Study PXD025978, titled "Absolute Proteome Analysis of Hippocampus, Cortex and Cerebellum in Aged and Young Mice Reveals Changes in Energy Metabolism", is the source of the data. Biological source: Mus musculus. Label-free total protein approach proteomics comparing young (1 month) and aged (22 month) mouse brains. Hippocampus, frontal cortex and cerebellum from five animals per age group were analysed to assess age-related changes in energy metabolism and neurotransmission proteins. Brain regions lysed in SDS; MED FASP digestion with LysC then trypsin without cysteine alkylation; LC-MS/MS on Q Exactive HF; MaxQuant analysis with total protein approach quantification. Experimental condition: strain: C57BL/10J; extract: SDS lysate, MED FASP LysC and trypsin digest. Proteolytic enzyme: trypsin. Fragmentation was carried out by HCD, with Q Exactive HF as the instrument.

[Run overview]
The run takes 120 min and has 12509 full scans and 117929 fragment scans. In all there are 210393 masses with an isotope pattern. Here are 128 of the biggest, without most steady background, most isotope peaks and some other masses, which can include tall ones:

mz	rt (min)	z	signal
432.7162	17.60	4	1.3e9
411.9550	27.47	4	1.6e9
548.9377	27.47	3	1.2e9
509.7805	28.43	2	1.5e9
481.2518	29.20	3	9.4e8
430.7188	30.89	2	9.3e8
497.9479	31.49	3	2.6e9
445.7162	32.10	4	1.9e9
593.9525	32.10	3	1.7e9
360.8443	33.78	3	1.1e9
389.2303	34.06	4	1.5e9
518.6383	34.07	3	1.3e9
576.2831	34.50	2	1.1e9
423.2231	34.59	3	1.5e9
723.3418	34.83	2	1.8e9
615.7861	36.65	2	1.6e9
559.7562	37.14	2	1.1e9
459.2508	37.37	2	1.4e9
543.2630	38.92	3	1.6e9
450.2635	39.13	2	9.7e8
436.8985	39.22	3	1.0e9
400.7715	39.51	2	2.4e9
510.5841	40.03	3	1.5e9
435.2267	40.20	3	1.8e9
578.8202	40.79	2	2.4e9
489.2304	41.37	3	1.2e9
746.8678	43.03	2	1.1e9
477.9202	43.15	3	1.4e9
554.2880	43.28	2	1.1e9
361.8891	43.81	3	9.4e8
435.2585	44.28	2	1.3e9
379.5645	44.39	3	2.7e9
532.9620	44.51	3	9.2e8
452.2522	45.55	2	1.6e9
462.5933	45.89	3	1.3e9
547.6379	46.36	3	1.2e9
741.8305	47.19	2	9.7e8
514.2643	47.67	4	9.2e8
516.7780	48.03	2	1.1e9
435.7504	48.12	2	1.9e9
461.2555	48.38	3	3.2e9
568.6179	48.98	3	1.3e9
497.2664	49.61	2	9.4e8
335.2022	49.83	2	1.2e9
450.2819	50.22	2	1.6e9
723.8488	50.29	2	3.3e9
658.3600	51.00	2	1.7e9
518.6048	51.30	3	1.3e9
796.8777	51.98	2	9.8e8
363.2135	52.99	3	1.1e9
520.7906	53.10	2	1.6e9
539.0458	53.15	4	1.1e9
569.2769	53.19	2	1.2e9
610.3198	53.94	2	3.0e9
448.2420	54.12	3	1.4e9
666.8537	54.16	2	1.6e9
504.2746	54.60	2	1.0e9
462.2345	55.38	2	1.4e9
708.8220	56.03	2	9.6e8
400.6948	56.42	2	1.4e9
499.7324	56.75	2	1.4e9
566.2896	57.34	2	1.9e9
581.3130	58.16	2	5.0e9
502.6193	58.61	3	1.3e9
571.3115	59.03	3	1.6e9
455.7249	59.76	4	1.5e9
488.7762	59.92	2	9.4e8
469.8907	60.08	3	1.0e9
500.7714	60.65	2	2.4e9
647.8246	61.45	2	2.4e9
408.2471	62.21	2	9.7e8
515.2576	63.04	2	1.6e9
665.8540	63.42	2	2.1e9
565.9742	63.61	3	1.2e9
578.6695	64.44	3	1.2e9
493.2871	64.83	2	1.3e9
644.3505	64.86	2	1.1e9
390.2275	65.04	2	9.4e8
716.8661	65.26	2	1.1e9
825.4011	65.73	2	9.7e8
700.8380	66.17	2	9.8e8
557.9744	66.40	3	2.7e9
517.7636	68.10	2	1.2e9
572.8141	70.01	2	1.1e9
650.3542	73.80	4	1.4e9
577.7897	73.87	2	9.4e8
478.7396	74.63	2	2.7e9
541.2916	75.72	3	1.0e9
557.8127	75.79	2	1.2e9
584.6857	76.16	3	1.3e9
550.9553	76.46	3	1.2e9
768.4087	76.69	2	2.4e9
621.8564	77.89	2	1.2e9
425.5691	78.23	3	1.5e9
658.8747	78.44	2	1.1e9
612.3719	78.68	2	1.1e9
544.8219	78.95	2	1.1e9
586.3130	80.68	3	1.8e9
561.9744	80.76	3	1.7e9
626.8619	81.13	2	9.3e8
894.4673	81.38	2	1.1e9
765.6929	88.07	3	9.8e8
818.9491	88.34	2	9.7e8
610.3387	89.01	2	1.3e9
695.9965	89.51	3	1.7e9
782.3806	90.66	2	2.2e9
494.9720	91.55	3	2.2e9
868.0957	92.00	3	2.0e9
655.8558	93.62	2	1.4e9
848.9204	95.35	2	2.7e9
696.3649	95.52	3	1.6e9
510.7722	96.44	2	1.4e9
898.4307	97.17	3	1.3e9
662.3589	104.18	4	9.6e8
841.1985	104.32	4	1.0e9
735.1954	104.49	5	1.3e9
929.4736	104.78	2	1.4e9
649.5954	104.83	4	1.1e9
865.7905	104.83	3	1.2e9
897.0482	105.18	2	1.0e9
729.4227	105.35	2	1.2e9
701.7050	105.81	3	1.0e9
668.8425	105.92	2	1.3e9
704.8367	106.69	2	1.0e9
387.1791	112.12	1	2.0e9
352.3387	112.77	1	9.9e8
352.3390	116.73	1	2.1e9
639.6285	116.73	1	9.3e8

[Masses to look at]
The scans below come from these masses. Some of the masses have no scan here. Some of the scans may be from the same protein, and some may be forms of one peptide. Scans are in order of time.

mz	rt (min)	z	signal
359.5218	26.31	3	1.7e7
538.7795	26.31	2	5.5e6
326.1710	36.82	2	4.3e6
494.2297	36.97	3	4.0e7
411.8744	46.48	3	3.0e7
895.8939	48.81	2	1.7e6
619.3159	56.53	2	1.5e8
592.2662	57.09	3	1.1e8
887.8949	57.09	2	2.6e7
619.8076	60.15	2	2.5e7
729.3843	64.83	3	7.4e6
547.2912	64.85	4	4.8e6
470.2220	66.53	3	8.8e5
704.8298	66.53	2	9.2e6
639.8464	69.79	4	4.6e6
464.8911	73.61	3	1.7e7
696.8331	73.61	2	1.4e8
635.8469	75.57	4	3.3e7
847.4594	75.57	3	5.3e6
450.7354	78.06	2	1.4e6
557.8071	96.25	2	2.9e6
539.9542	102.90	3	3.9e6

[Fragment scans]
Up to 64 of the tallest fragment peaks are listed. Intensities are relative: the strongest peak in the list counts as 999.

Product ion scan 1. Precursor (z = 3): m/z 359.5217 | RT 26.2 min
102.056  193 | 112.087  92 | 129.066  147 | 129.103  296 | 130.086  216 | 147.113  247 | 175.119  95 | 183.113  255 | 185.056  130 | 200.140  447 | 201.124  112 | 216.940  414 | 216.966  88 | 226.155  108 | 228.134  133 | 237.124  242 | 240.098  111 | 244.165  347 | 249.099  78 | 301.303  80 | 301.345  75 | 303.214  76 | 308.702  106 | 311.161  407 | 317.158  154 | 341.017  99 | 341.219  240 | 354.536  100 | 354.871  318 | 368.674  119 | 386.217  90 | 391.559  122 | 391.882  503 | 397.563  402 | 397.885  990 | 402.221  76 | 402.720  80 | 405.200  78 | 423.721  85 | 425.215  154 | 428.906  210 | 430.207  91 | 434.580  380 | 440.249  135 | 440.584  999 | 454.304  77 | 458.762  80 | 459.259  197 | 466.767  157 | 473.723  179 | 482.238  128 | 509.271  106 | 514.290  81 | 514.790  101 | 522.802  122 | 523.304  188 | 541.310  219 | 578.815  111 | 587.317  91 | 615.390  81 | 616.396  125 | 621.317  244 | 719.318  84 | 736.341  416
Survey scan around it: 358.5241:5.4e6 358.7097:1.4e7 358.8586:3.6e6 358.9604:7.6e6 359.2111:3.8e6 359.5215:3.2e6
ID: LNIDTRNCK (confidence 0.99)
From: Actin-related protein 2 (Actr2, P61161)
Ion assignments:
imm. R-NH3 112.087
y(1)-H2O 129.103
y(1)-NH3 130.086
y(1) 147.113
a(2) 200.140
b(2) 228.134
y(5)^2 311.161
b(3) 341.219
y(6)^2 368.674
y(7)^2 425.215
y(8)-NH3^2 473.723
y(8)^2 482.238
y(5) 621.317
y(6)-NH3 719.318
y(6) 736.341

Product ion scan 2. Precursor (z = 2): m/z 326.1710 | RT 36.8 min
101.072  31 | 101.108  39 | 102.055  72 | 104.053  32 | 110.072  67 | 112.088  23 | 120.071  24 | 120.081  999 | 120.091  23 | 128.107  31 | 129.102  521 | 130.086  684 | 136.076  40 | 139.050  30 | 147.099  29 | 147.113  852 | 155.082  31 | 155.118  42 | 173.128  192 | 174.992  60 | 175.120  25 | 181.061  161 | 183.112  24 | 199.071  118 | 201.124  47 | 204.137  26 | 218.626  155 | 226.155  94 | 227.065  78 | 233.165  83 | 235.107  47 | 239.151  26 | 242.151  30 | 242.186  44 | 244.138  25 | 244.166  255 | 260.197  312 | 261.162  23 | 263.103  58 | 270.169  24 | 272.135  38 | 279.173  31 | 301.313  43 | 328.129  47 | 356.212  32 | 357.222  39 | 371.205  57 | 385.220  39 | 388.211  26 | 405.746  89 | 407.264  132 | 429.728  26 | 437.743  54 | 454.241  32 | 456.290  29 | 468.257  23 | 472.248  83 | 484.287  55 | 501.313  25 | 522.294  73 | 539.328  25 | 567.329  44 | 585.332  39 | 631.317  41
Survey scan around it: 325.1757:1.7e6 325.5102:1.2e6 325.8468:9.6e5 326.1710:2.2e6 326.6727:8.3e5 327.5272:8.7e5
ID: no confident match

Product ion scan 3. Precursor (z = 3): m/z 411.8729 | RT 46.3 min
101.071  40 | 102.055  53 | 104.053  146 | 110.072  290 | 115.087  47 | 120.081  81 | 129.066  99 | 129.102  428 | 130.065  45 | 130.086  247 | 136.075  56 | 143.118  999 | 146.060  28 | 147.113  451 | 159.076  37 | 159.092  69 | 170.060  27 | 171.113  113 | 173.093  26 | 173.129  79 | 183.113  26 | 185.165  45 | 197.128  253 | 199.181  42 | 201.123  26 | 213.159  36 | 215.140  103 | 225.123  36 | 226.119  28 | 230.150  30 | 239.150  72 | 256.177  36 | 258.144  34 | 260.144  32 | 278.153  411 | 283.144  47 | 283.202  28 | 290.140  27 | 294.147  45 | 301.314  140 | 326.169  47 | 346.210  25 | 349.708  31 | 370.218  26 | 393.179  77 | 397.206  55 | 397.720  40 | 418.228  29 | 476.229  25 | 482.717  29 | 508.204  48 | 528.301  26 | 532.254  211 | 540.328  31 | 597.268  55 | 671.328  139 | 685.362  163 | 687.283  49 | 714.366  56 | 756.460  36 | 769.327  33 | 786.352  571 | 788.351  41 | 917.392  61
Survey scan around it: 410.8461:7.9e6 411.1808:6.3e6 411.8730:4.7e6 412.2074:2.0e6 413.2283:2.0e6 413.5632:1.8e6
ID: GIVRNWDDMK (confidence 0.99)
From: Actin-related protein 2 (Actr2, P61161)
Ion assignments:
imm. M 104.053
y(1)-H2O 129.102
y(1)-NH3 130.086
a(2) 143.118
y(1) 147.113
imm. W 159.092
b(2) 171.113
IV-CO internal 185.165
IV internal 213.159
VR internal 256.177
y(2)-H2O 260.144
y(2) 278.153
VRN internal 370.218
y(3) 393.179
y(7)^2 482.717
y(4) 508.204
y(8)^2 532.254
b(5) 540.328

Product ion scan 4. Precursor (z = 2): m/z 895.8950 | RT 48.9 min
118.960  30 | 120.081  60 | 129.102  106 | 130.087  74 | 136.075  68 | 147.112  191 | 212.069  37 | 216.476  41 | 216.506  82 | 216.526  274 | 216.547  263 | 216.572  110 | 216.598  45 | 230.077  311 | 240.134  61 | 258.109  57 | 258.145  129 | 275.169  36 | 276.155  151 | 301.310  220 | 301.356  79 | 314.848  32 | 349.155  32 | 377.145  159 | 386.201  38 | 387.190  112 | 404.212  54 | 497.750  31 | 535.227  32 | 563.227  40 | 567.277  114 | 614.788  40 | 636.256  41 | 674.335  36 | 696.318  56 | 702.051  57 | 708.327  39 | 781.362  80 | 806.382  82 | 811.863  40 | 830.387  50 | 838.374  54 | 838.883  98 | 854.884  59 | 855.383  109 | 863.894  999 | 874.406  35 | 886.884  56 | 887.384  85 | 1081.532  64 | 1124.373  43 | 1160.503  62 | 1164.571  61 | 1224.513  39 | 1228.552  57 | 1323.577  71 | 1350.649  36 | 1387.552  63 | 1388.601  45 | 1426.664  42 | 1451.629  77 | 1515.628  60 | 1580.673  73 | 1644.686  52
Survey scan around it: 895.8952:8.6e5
ID: DNFWM[Oxidation]TRQEYQEK (confidence 0.99)
From: Actin-related protein 2 (Actr2, P61161)
Ion assignments:
imm. F 120.081
y(1)-H2O 129.102
y(1)-NH3 130.087
imm. Y 136.075
y(1) 147.112
b(2)-H2O 212.069
b(2) 230.077
y(2)-H2O 258.145
y(2) 276.155
a(3) 349.155
b(3) 377.145
y(3)-H2O 386.201
y(3)-NH3 387.190
y(3) 404.212
a(4) 535.227
b(4) 563.227
y(4) 567.277
y(9)^2 614.788
y(5) 696.318
y(11)^2 781.362
y(6)-H2O 806.382
y(12)^2 838.374
y(12)^2+i 838.883
prec-CH4SO^2 863.894
prec-H2O^2 886.884
prec-NH3^2 887.384
y(8) 1081.532
b(9)-CH4SO 1160.503
y(9)-CH4SO 1164.571
b(9) 1224.513
y(9) 1228.552
b(10)-CH4SO 1323.577
y(10)-CH4SO 1350.649
b(10) 1387.552
b(11)-CH4SO 1451.629
b(11) 1515.628
b(12)-CH4SO 1580.673
b(12) 1644.686

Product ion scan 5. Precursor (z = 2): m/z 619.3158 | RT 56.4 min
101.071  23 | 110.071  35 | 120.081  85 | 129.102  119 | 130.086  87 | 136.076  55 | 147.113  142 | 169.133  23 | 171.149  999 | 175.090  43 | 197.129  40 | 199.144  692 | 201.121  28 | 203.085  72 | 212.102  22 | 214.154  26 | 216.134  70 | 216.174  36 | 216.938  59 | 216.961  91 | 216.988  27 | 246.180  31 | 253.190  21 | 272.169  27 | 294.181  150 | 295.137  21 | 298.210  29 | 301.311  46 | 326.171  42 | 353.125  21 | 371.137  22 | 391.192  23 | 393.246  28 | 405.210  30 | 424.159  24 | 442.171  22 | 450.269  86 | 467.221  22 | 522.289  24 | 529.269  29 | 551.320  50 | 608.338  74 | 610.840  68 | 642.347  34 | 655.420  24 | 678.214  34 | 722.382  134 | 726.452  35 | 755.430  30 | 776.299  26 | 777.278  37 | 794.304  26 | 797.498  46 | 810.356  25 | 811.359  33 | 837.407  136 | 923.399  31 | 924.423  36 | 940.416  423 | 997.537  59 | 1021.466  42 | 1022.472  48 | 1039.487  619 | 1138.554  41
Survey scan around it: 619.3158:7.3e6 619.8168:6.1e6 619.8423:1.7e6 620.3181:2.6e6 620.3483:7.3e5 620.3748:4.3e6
ID: VVVCDNGTGFVK (confidence 0.99)
From: Actin-related protein 2 (Actr2, P61161)
Ion assignments:
imm. F 120.081
y(1)-H2O 129.102
y(1)-NH3 130.086
y(1) 147.113
a(2) 171.149
VC-CO internal 175.090
b(2) 199.144
VC internal 203.085
y(2) 246.180
b(3) 298.210
y(3) 393.246
TGFV internal 405.210
y(4) 450.269
y(5) 551.320
y(6) 608.338
y(7) 722.382
y(8) 837.407
y(9)-NH3 923.399
y(9) 940.416
y(10)-H2O 1021.466
y(10)-NH3 1022.472
y(10) 1039.487
y(11) 1138.554

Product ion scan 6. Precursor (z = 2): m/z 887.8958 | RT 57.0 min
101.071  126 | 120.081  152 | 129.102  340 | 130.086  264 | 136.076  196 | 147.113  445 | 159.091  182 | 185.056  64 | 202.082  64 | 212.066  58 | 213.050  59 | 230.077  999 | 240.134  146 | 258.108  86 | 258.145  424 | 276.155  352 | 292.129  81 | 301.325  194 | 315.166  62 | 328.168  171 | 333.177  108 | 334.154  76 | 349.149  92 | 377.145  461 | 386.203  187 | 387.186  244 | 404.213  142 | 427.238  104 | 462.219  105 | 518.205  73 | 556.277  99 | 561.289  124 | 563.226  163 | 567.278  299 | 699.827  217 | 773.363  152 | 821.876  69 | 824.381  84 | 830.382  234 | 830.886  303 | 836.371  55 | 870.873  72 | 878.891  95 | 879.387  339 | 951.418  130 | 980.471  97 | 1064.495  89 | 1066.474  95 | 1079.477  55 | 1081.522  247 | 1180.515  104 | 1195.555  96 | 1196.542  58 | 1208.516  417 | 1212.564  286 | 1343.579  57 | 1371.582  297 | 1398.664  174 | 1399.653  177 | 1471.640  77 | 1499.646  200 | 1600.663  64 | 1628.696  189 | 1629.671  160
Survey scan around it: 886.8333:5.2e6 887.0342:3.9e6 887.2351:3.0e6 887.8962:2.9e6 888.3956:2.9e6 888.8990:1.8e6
Relative to scan 4, this peptide measures about 16.00 Da lighter. Recurring here: scan 4's b(2), b(3), b(4), y(1), y(2), y(3), y(4) and y(8). Moved by the same mass: scan 4's b(9) to 1208.516, b(10) to 1371.582, b(11) to 1499.646, b(12) to 1628.696, y(9) to 1212.564.
ID: DNFWMTRQEYQEK (confidence 0.99)
From: Actin-related protein 2 (Actr2, P61161)
Ion assignments:
imm. Q 101.071
imm. F 120.081
y(1)-H2O 129.102
y(1)-NH3 130.086
imm. Y 136.076
y(1) 147.113
imm. W 159.091
a(2) 202.082
b(2)-H2O 212.066
b(2)-NH3 213.050
b(2) 230.077
QE internal 258.108
y(2)-H2O 258.145
y(2) 276.155
YQ internal 292.129
FW internal 334.154
a(3) 349.149
b(3) 377.145
y(3)-H2O 386.203
y(3)-NH3 387.186
y(3) 404.213
b(4) 563.226
y(4) 567.278
y(10)^2 699.827
y(11)^2 773.363
y(12)-NH3^2 821.876
y(6) 824.381
y(12)^2 830.382
y(12)^2+i 830.886
prec-H2O^2 878.891
prec-NH3^2 879.387
b(7) 951.418
y(7) 980.471
y(8)-NH3 1064.495
b(8) 1079.477
y(8) 1081.522
a(9) 1180.515
y(9)-NH3 1195.555
b(9) 1208.516
y(9) 1212.564
a(10) 1343.579
b(10) 1371.582
y(10) 1398.664
a(11) 1471.640
b(11) 1499.646
b(12) 1628.696

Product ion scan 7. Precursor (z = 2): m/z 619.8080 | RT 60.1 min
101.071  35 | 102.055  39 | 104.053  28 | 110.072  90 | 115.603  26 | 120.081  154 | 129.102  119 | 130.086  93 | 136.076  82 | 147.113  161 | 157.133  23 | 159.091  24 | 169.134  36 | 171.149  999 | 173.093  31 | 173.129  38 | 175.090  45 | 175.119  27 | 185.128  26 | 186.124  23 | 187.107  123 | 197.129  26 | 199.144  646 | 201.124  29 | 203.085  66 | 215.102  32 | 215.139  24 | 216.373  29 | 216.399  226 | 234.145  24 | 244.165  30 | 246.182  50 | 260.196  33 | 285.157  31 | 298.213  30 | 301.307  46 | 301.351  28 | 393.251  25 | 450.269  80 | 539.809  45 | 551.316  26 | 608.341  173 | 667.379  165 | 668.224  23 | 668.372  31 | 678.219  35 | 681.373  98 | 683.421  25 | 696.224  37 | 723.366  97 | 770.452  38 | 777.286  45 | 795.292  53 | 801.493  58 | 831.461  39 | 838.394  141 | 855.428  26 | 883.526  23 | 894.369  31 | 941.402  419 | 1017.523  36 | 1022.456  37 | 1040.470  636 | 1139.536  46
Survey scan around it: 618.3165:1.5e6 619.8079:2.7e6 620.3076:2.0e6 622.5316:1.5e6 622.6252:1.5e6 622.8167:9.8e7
Compared with scan 5, the neutral mass is about 0.98 Da heavier. Recurring here: that scan's b(2), b(3), y(1), y(2), y(3), y(4), y(5) and y(6). Shifted by that mass: that scan's y(7) to 723.366, y(8) to 838.394, y(9) to 941.402, y(10) to 1040.470, y(11) to 1139.536.
ID: VVVCDN[Deamidated]GTGFVK (confidence 0.99)
From: Actin-related protein 2 (Actr2, P61161)
Ion assignments:
imm. F 120.081
y(1)-H2O 129.102
y(1)-NH3 130.086
y(1) 147.113
a(2) 171.149
VC-CO internal 175.090
b(2) 199.144
VC internal 203.085
y(2) 246.182
b(3) 298.213
y(3) 393.251
y(4) 450.269
y(5) 551.316
y(6) 608.341
y(7) 723.366
y(8) 838.394
y(9) 941.402
y(10)-H2O 1022.456
y(10) 1040.470
y(11) 1139.536

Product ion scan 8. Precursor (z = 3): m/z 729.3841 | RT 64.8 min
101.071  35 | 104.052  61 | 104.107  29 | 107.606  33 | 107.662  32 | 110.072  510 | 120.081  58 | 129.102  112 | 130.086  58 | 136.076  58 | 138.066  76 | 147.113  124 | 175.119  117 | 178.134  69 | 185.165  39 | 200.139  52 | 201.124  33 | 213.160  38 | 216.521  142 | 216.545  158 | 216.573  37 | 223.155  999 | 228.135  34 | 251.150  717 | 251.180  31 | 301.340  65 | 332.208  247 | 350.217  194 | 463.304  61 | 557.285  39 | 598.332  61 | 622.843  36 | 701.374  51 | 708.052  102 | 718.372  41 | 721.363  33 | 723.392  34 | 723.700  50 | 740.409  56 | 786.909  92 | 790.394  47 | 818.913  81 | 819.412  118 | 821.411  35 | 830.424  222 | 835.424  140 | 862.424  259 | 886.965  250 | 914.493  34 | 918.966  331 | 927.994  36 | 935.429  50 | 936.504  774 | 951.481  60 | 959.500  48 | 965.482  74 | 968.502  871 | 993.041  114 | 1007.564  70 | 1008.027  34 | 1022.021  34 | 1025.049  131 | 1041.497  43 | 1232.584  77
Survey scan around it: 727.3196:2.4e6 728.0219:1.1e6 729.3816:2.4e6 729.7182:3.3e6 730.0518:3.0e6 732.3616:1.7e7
ID: HIVLSGGSTM[Oxidation]YPGLPSRLER (confidence 0.90)
From: Actin-related protein 2 (Actr2, P61161)
Ion assignments:
imm. M 104.052
imm. H 110.072
imm. Y 136.076
y(1) 175.119
IV-CO internal 185.165
LS internal 201.124
IV internal 213.160
a(2) 223.155
b(2) 251.150
b(3)-H2O 332.208
b(3) 350.217
b(4) 463.304
prec-CH4SO^3 708.052
y(12)^2 718.372
y(6)-NH3 740.409
y(15)-CH4SO^2 786.909
y(14)^2 790.394
y(15)^2 818.913
y(15)^2+i 819.412
y(16)-CH4SO^2 830.424
y(16)^2 862.424
y(17)-CH4SO^2 886.965
y(17)^2 918.966
y(18)-CH4SO^2 936.504
y(18)-H2O^2 959.500
y(18)^2 968.502
y(19)-CH4SO^2 993.041
y(9)-NH3 1007.564
y(19)^2 1025.049

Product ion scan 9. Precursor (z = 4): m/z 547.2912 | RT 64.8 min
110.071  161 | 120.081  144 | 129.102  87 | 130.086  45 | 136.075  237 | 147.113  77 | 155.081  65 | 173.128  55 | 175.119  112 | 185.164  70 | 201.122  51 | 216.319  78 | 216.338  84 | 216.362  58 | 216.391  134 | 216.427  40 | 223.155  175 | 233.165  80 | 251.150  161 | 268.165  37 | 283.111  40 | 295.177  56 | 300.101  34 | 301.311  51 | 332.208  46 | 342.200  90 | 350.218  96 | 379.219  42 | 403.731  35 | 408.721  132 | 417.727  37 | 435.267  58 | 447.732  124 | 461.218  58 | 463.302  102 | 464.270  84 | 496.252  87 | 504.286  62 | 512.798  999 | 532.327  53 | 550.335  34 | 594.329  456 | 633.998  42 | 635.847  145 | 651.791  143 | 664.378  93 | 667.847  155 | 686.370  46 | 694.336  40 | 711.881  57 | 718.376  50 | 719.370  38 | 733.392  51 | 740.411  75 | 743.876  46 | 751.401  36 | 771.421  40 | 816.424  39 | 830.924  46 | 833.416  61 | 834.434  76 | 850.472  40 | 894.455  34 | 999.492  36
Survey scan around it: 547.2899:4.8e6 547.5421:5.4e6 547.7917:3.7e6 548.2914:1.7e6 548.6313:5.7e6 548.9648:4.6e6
The same neutral mass as scan 8, in a different charge state and at about the same time. Shared peaks include that scan's b(2), b(3), b(4), y(1) and y(12)^2.
ID: HIVLSGGSTM[Oxidation]YPGLPSRLER (confidence 0.99)
From: Actin-related protein 2 (Actr2, P61161)
Ion assignments:
imm. H 110.071
imm. Y 136.075
PG internal 155.081
LS-CO internal 173.128
y(1) 175.119
LS internal 201.122
a(2) 223.155
b(2) 251.150
PGL internal 268.165
b(6)-H2O^2 295.177
b(3)-H2O 332.208
y(9)^3 342.200
b(3) 350.218
y(6)^2 379.219
b(9)-H2O^2 417.727
b(4) 463.302
y(8)^2 464.270
y(9)-NH3^2 504.286
y(9)^2 512.798
b(5)-H2O 532.327
b(5) 550.335
y(10)^2 594.329
y(11)-CH4SO^2 635.847
b(7) 664.378
y(11)^2 667.847
y(12)-CH4SO^2 686.370
y(12)^2 718.376
b(8)-H2O 733.392
y(6)-NH3 740.411
b(8) 751.401
b(10) 999.492

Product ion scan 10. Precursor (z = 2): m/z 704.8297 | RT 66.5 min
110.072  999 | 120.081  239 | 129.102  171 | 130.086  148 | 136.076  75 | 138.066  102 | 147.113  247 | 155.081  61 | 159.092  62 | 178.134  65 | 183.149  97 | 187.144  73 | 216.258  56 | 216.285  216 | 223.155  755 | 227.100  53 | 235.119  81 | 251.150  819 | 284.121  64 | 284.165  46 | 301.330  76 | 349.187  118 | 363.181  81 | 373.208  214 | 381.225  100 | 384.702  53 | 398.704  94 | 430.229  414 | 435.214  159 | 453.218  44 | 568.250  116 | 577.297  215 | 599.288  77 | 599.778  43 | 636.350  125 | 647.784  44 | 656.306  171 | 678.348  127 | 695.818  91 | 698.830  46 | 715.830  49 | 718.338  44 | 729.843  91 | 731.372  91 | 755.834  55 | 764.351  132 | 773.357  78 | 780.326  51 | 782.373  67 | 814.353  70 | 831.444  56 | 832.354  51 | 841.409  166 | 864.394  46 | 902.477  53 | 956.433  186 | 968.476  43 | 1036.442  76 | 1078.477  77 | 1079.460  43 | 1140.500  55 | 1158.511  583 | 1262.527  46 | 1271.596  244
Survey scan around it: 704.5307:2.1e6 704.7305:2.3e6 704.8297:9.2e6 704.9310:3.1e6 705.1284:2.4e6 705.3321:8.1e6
ID: HLW[Oxidation]DYTFGPEK (confidence 0.90)
From: Actin-related protein 2 (Actr2, P61161)
Ion assignments:
imm. H 110.072
imm. F 120.081
y(1)-H2O 129.102
y(1)-NH3 130.086
imm. Y 136.076
y(1) 147.113
GP internal 155.081
imm. W 159.092
a(2) 223.155
PE internal 227.100
b(2) 251.150
y(3) 373.208
y(4) 430.229
b(3)-H2O 435.214
b(3) 453.218
b(4) 568.250
y(5) 577.297
y(6) 678.348
prec-H2O^2 695.818
b(6)-H2O 814.353
b(6) 832.354
y(7) 841.409
y(8) 956.433
b(8) 1036.442
y(9)-H2O 1140.500
y(9) 1158.511
y(10) 1271.596

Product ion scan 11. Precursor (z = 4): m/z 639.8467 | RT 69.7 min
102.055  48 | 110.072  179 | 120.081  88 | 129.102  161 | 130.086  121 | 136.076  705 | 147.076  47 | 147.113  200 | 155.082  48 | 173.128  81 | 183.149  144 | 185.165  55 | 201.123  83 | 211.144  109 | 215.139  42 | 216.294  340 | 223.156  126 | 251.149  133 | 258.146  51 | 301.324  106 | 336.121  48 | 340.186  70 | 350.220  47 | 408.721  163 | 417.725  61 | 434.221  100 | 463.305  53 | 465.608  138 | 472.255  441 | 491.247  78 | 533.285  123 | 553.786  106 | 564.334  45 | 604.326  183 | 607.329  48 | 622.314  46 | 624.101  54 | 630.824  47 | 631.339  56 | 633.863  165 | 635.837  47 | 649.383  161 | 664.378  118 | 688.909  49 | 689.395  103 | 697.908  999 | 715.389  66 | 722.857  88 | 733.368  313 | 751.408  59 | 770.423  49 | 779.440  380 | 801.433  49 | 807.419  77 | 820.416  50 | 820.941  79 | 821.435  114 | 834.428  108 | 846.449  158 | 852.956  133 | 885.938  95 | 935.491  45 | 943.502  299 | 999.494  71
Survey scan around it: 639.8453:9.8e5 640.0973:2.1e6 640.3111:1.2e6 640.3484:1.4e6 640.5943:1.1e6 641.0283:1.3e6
Relative to scan 9, this peptide measures about 370.22 Da heavier. Shared peaks include scan 9's b(2), b(3), b(4), b(7), b(8) and b(10). Moved by the same mass, divided by the ion's charge: scan 9's y(6)^2 to 564.334 (y(9)^2 here), y(8)^2 to 649.383 (y(11)^2 here), y(9)^2 to 697.908 (y(12)^2 here), y(9)^3 to 465.608 (y(12)^3 here), y(10)^2 to 779.440 (y(13)^2 here).
ID: HIVLSGGSTM[Oxidation]YPGLPSRLERELK (confidence 0.99)
From: Actin-related protein 2 (Actr2, P61161)
Ion assignments:
imm. E 102.055
imm. H 110.072
y(1)-H2O 129.102
y(1)-NH3 130.086
imm. Y 136.076
y(1) 147.113
PG internal 155.082
LS-CO internal 173.128
LP-CO internal 183.149
LS internal 201.123
LP internal 211.144
a(2) 223.156
b(2) 251.149
LSG internal 258.146
STM[Oxidation] internal 336.121
b(3) 350.220
b(9)-H2O^2 417.725
b(4) 463.305
y(12)^3 465.608
b(10)-H2O^2 491.247
y(9)^2 564.334
y(11)^2 649.383
b(7) 664.378
y(12)-H2O^2 688.909
y(12)-NH3^2 689.395
y(12)^2 697.908
b(8) 751.408
y(13)^2 779.440
y(14)^2 852.956
b(10)-CH4SO 935.491
b(10) 999.494

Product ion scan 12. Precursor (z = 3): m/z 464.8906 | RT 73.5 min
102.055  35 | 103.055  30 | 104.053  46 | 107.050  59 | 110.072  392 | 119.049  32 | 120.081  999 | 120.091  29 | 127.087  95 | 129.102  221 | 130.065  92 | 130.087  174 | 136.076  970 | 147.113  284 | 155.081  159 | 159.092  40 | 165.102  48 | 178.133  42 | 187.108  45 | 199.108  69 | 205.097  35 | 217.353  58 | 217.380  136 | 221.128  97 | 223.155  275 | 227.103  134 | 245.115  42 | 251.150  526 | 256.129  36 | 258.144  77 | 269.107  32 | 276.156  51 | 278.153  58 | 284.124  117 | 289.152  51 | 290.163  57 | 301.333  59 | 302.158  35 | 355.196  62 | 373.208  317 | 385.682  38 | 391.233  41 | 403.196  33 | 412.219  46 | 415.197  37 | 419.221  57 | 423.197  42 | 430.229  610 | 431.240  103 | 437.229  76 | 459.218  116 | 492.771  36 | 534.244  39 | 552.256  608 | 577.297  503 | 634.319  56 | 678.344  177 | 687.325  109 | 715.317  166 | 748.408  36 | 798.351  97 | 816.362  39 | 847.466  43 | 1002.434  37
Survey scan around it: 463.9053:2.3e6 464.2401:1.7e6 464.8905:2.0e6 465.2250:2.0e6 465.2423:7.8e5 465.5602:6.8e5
Against scan 10, the neutral mass is about 15.99 Da lighter. Recurring here: that scan's b(2), y(1), y(3), y(4), y(5) and y(6). Shifted by that mass: scan 10's b(3) to 437.229, b(4) to 552.256, b(6) to 816.362.
ID: HLWDYTFGPEK (confidence 0.99)
From: Actin-related protein 2 (Actr2, P61161)
Ion assignments:
imm. E 102.055
imm. H 110.072
imm. F 120.081
GP-CO internal 127.087
y(1)-H2O 129.102
y(1)-NH3 130.087
imm. Y 136.076
y(1) 147.113
GP internal 155.081
imm. W 159.092
y(3)^2 187.108
PE-CO internal 199.108
FG internal 205.097
a(2) 223.155
PE internal 227.103
b(2) 251.150
y(2)-H2O 258.144
y(2) 276.156
GPE internal 284.124
y(5)^2 289.152
y(3)-H2O 355.196
y(3) 373.208
TFGP internal 403.196
y(4)-H2O 412.219
LWD internal 415.197
b(3)-H2O 419.221
y(4) 430.229
b(3) 437.229
prec-NH3^3 459.218
b(4)-H2O 534.244
b(4) 552.256
y(5) 577.297
y(6) 678.344
a(5) 687.325
b(5) 715.317
b(6)-H2O 798.351
b(6) 816.362

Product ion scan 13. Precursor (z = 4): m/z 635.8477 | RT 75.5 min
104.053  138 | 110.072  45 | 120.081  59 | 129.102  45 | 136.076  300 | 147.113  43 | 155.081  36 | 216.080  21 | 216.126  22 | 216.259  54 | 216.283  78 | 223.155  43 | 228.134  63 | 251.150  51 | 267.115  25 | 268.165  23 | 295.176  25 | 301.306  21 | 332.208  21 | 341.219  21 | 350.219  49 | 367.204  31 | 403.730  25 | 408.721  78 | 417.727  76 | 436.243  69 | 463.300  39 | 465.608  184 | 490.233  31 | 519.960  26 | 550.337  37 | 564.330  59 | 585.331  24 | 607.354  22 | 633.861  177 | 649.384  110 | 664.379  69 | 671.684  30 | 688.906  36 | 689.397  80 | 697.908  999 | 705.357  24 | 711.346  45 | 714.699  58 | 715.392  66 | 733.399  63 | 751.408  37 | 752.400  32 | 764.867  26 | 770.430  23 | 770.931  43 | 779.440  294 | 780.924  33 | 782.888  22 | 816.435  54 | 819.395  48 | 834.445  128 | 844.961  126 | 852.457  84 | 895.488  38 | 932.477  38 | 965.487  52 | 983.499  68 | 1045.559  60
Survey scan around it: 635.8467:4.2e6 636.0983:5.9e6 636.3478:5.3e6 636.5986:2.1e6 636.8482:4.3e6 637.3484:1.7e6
Against scan 11, the neutral mass is about 16.00 Da lighter. Recurring here: that scan's b(7), b(8), y(1), y(9)^2, y(11)^2, y(12)^2, y(12)^3 and y(13)^2. Moved by the same mass, divided by the ion's charge: scan 11's b(10) to 983.499, y(14)^2 to 844.961.
ID: HIVLSGGSTMYPGLPSRLERELK (confidence 0.99)
From: Actin-related protein 2 (Actr2, P61161)
Ion assignments:
imm. M 104.053
imm. H 110.072
y(1)-H2O 129.102
imm. Y 136.076
y(1) 147.113
PG internal 155.081
a(2) 223.155
b(2) 251.150
PGL internal 268.165
b(6)-H2O^2 295.176
b(3)-H2O 332.208
b(3) 350.219
b(8)-H2O^2 367.204
b(9)-H2O^2 417.727
b(4) 463.300
y(12)^3 465.608
y(13)^3 519.960
b(5) 550.337
y(9)^2 564.330
b(6) 607.354
y(11)^2 649.384
b(7) 664.379
y(12)-H2O^2 688.906
y(12)-NH3^2 689.397
y(12)^2 697.908
b(8)-H2O 733.399
b(8) 751.408
y(13)-NH3^2 770.931
y(13)^2 779.440
b(9)-H2O 834.445
y(14)^2 844.961
b(9) 852.457
y(15)^2 895.488
b(10)-H2O 965.487
b(10) 983.499

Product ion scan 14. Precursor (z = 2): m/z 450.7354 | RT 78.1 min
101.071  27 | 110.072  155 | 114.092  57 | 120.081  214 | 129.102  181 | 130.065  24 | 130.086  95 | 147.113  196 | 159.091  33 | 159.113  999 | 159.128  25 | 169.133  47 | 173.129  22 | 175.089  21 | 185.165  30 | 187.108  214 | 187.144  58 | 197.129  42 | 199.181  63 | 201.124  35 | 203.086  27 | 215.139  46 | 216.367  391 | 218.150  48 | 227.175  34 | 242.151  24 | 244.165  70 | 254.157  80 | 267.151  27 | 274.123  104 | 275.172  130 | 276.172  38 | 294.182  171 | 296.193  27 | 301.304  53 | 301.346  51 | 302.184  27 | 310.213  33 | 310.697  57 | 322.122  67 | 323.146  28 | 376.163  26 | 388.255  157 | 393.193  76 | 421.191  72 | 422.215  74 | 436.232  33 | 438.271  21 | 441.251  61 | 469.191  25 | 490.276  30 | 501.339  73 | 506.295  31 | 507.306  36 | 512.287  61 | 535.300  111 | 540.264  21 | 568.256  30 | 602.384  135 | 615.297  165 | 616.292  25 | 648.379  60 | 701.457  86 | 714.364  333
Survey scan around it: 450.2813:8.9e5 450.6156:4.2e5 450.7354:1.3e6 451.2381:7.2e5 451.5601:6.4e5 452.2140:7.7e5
ID: SVVCAFFK (confidence 0.99)
From: Zinc finger CCCH domain-containing protein 15 (Zc3h15, Q3TIV5)
Ion assignments:
imm. F 120.081
y(1)-H2O 129.102
y(1)-NH3 130.086
y(1) 147.113
a(2) 159.113
VC-CO internal 175.089
b(2) 187.108
VC internal 203.086
VCA internal 274.123
y(2)-H2O 276.172
y(2) 294.182
CAF internal 322.122
VCAF internal 421.191
y(3) 441.251
CAFF internal 469.191
y(4) 512.287
y(5) 615.297
y(6) 714.364

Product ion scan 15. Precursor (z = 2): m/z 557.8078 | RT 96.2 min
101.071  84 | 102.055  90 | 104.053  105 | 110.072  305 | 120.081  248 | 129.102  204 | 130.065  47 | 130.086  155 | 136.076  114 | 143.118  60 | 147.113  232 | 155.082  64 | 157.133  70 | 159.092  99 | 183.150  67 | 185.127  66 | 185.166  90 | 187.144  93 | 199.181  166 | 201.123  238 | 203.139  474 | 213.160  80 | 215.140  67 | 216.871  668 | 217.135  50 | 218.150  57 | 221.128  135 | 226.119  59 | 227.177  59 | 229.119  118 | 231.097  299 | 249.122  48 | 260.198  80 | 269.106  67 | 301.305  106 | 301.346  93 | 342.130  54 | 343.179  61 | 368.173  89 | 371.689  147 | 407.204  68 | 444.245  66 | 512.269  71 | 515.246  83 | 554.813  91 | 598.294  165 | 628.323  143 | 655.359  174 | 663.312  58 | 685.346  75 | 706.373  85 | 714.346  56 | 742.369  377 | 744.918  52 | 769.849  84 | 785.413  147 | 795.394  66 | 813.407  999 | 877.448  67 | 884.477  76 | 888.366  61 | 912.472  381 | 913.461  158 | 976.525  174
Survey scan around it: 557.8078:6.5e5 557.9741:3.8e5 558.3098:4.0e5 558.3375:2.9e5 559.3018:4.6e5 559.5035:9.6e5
ID: HMVFLGGAVLA (confidence 0.99)
From: Actin-related protein 2 (Actr2, P61161)
Ion assignments:
imm. M 104.053
imm. H 110.072
imm. F 120.081
y(2)-H2O 185.127
VL-CO internal 185.166
y(2) 203.139
VL internal 213.160
b(2) 269.106
b(6)^2 343.179
b(3) 368.173
b(7)^2 371.689
b(8)^2 407.204
b(4) 515.246
b(5) 628.323
b(6) 685.346
b(7) 742.369
a(8) 785.413
b(8)-H2O 795.394
b(8) 813.407
a(9) 884.477
b(9) 912.472

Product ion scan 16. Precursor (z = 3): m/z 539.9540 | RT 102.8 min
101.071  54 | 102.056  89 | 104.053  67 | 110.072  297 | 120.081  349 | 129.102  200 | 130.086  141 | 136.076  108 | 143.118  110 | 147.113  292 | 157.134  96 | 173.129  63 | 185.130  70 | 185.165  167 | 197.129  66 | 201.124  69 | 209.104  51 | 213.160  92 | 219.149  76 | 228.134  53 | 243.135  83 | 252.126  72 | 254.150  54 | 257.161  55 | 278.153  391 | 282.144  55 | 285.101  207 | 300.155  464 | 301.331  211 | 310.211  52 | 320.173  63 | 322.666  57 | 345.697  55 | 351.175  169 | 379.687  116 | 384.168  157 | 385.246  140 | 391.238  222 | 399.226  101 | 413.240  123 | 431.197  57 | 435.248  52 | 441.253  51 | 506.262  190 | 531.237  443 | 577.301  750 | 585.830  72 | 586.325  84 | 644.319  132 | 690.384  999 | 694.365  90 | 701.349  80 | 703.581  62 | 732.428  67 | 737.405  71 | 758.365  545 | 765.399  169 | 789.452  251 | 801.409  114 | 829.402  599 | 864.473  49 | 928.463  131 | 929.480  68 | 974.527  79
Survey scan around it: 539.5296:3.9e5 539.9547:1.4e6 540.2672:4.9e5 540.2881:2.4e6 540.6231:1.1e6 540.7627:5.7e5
ID: HM[Oxidation]VFLGGAVLADIMK (confidence 0.99)
From: Actin-related protein 2 (Actr2, P61161)
Ion assignments:
imm. M 104.053
imm. H 110.072
imm. F 120.081
y(1)-H2O 129.102
y(1)-NH3 130.086
y(1) 147.113
LA-CO internal 157.134
LA internal 185.130
VL-CO internal 185.165
VL internal 213.160
LGG internal 228.134
y(2) 278.153
b(2) 285.101
LAD internal 300.155
b(3)-CH4SO 320.173
b(5)^2 322.666
y(6)^2 345.697
b(6)^2 351.175
b(7)^2 379.687
b(3) 384.168
y(3) 391.238
VLAD internal 399.226
LADI internal 413.240
ADIM internal 431.197
y(4) 506.262
b(4) 531.237
y(5) 577.301
b(5) 644.319
y(6) 690.384
b(7)-CH4SO 694.365
b(6) 701.349
b(7) 758.365
b(8)-CH4SO 765.399
y(7) 789.452
a(8) 801.409
b(8) 829.402
b(9)-CH4SO 864.473
b(9) 928.463
y(10) 974.527

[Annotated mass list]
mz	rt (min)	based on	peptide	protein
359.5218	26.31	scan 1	LNIDTRNCK	Actr2
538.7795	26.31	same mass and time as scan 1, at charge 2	LNIDTRNCK	Actr2
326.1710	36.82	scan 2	unassigned	-
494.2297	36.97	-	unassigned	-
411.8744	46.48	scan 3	GIVRNWDDMK	Actr2
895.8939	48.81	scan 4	DNFWM[Oxidation]TRQEYQEK	Actr2
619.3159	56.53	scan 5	VVVCDNGTGFVK	Actr2
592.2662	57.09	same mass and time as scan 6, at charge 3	DNFWMTRQEYQEK	Actr2
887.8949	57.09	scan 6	DNFWMTRQEYQEK	Actr2
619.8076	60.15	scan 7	VVVCDN[Deamidated]GTGFVK	Actr2
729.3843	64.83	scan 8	HIVLSGGSTM[Oxidation]YPGLPSRLER	Actr2
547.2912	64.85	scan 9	HIVLSGGSTM[Oxidation]YPGLPSRLER	Actr2
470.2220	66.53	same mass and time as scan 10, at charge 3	HLW[Oxidation]DYTFGPEK	Actr2
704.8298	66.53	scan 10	HLW[Oxidation]DYTFGPEK	Actr2
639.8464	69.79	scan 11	HIVLSGGSTM[Oxidation]YPGLPSRLERELK	Actr2
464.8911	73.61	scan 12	HLWDYTFGPEK	Actr2
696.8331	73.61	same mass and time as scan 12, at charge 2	HLWDYTFGPEK	Actr2
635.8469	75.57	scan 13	HIVLSGGSTMYPGLPSRLERELK	Actr2
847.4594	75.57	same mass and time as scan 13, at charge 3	HIVLSGGSTMYPGLPSRLERELK	Actr2
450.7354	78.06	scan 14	SVVCAFFK	Zc3h15
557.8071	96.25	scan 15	HMVFLGGAVLA	Actr2
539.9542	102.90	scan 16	HM[Oxidation]VFLGGAVLADIMK	Actr2

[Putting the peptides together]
- Scans 1, 3, 4, 5, 6, 7, 8, 9, 10, 11, 12, 13, 15 and 16: 9 peptides of Actin-related protein 2 (Actr2, P61161). These scans cover residues 8-19, 77-106, 300-322, 352-366 and 369-381 of its 394 residues.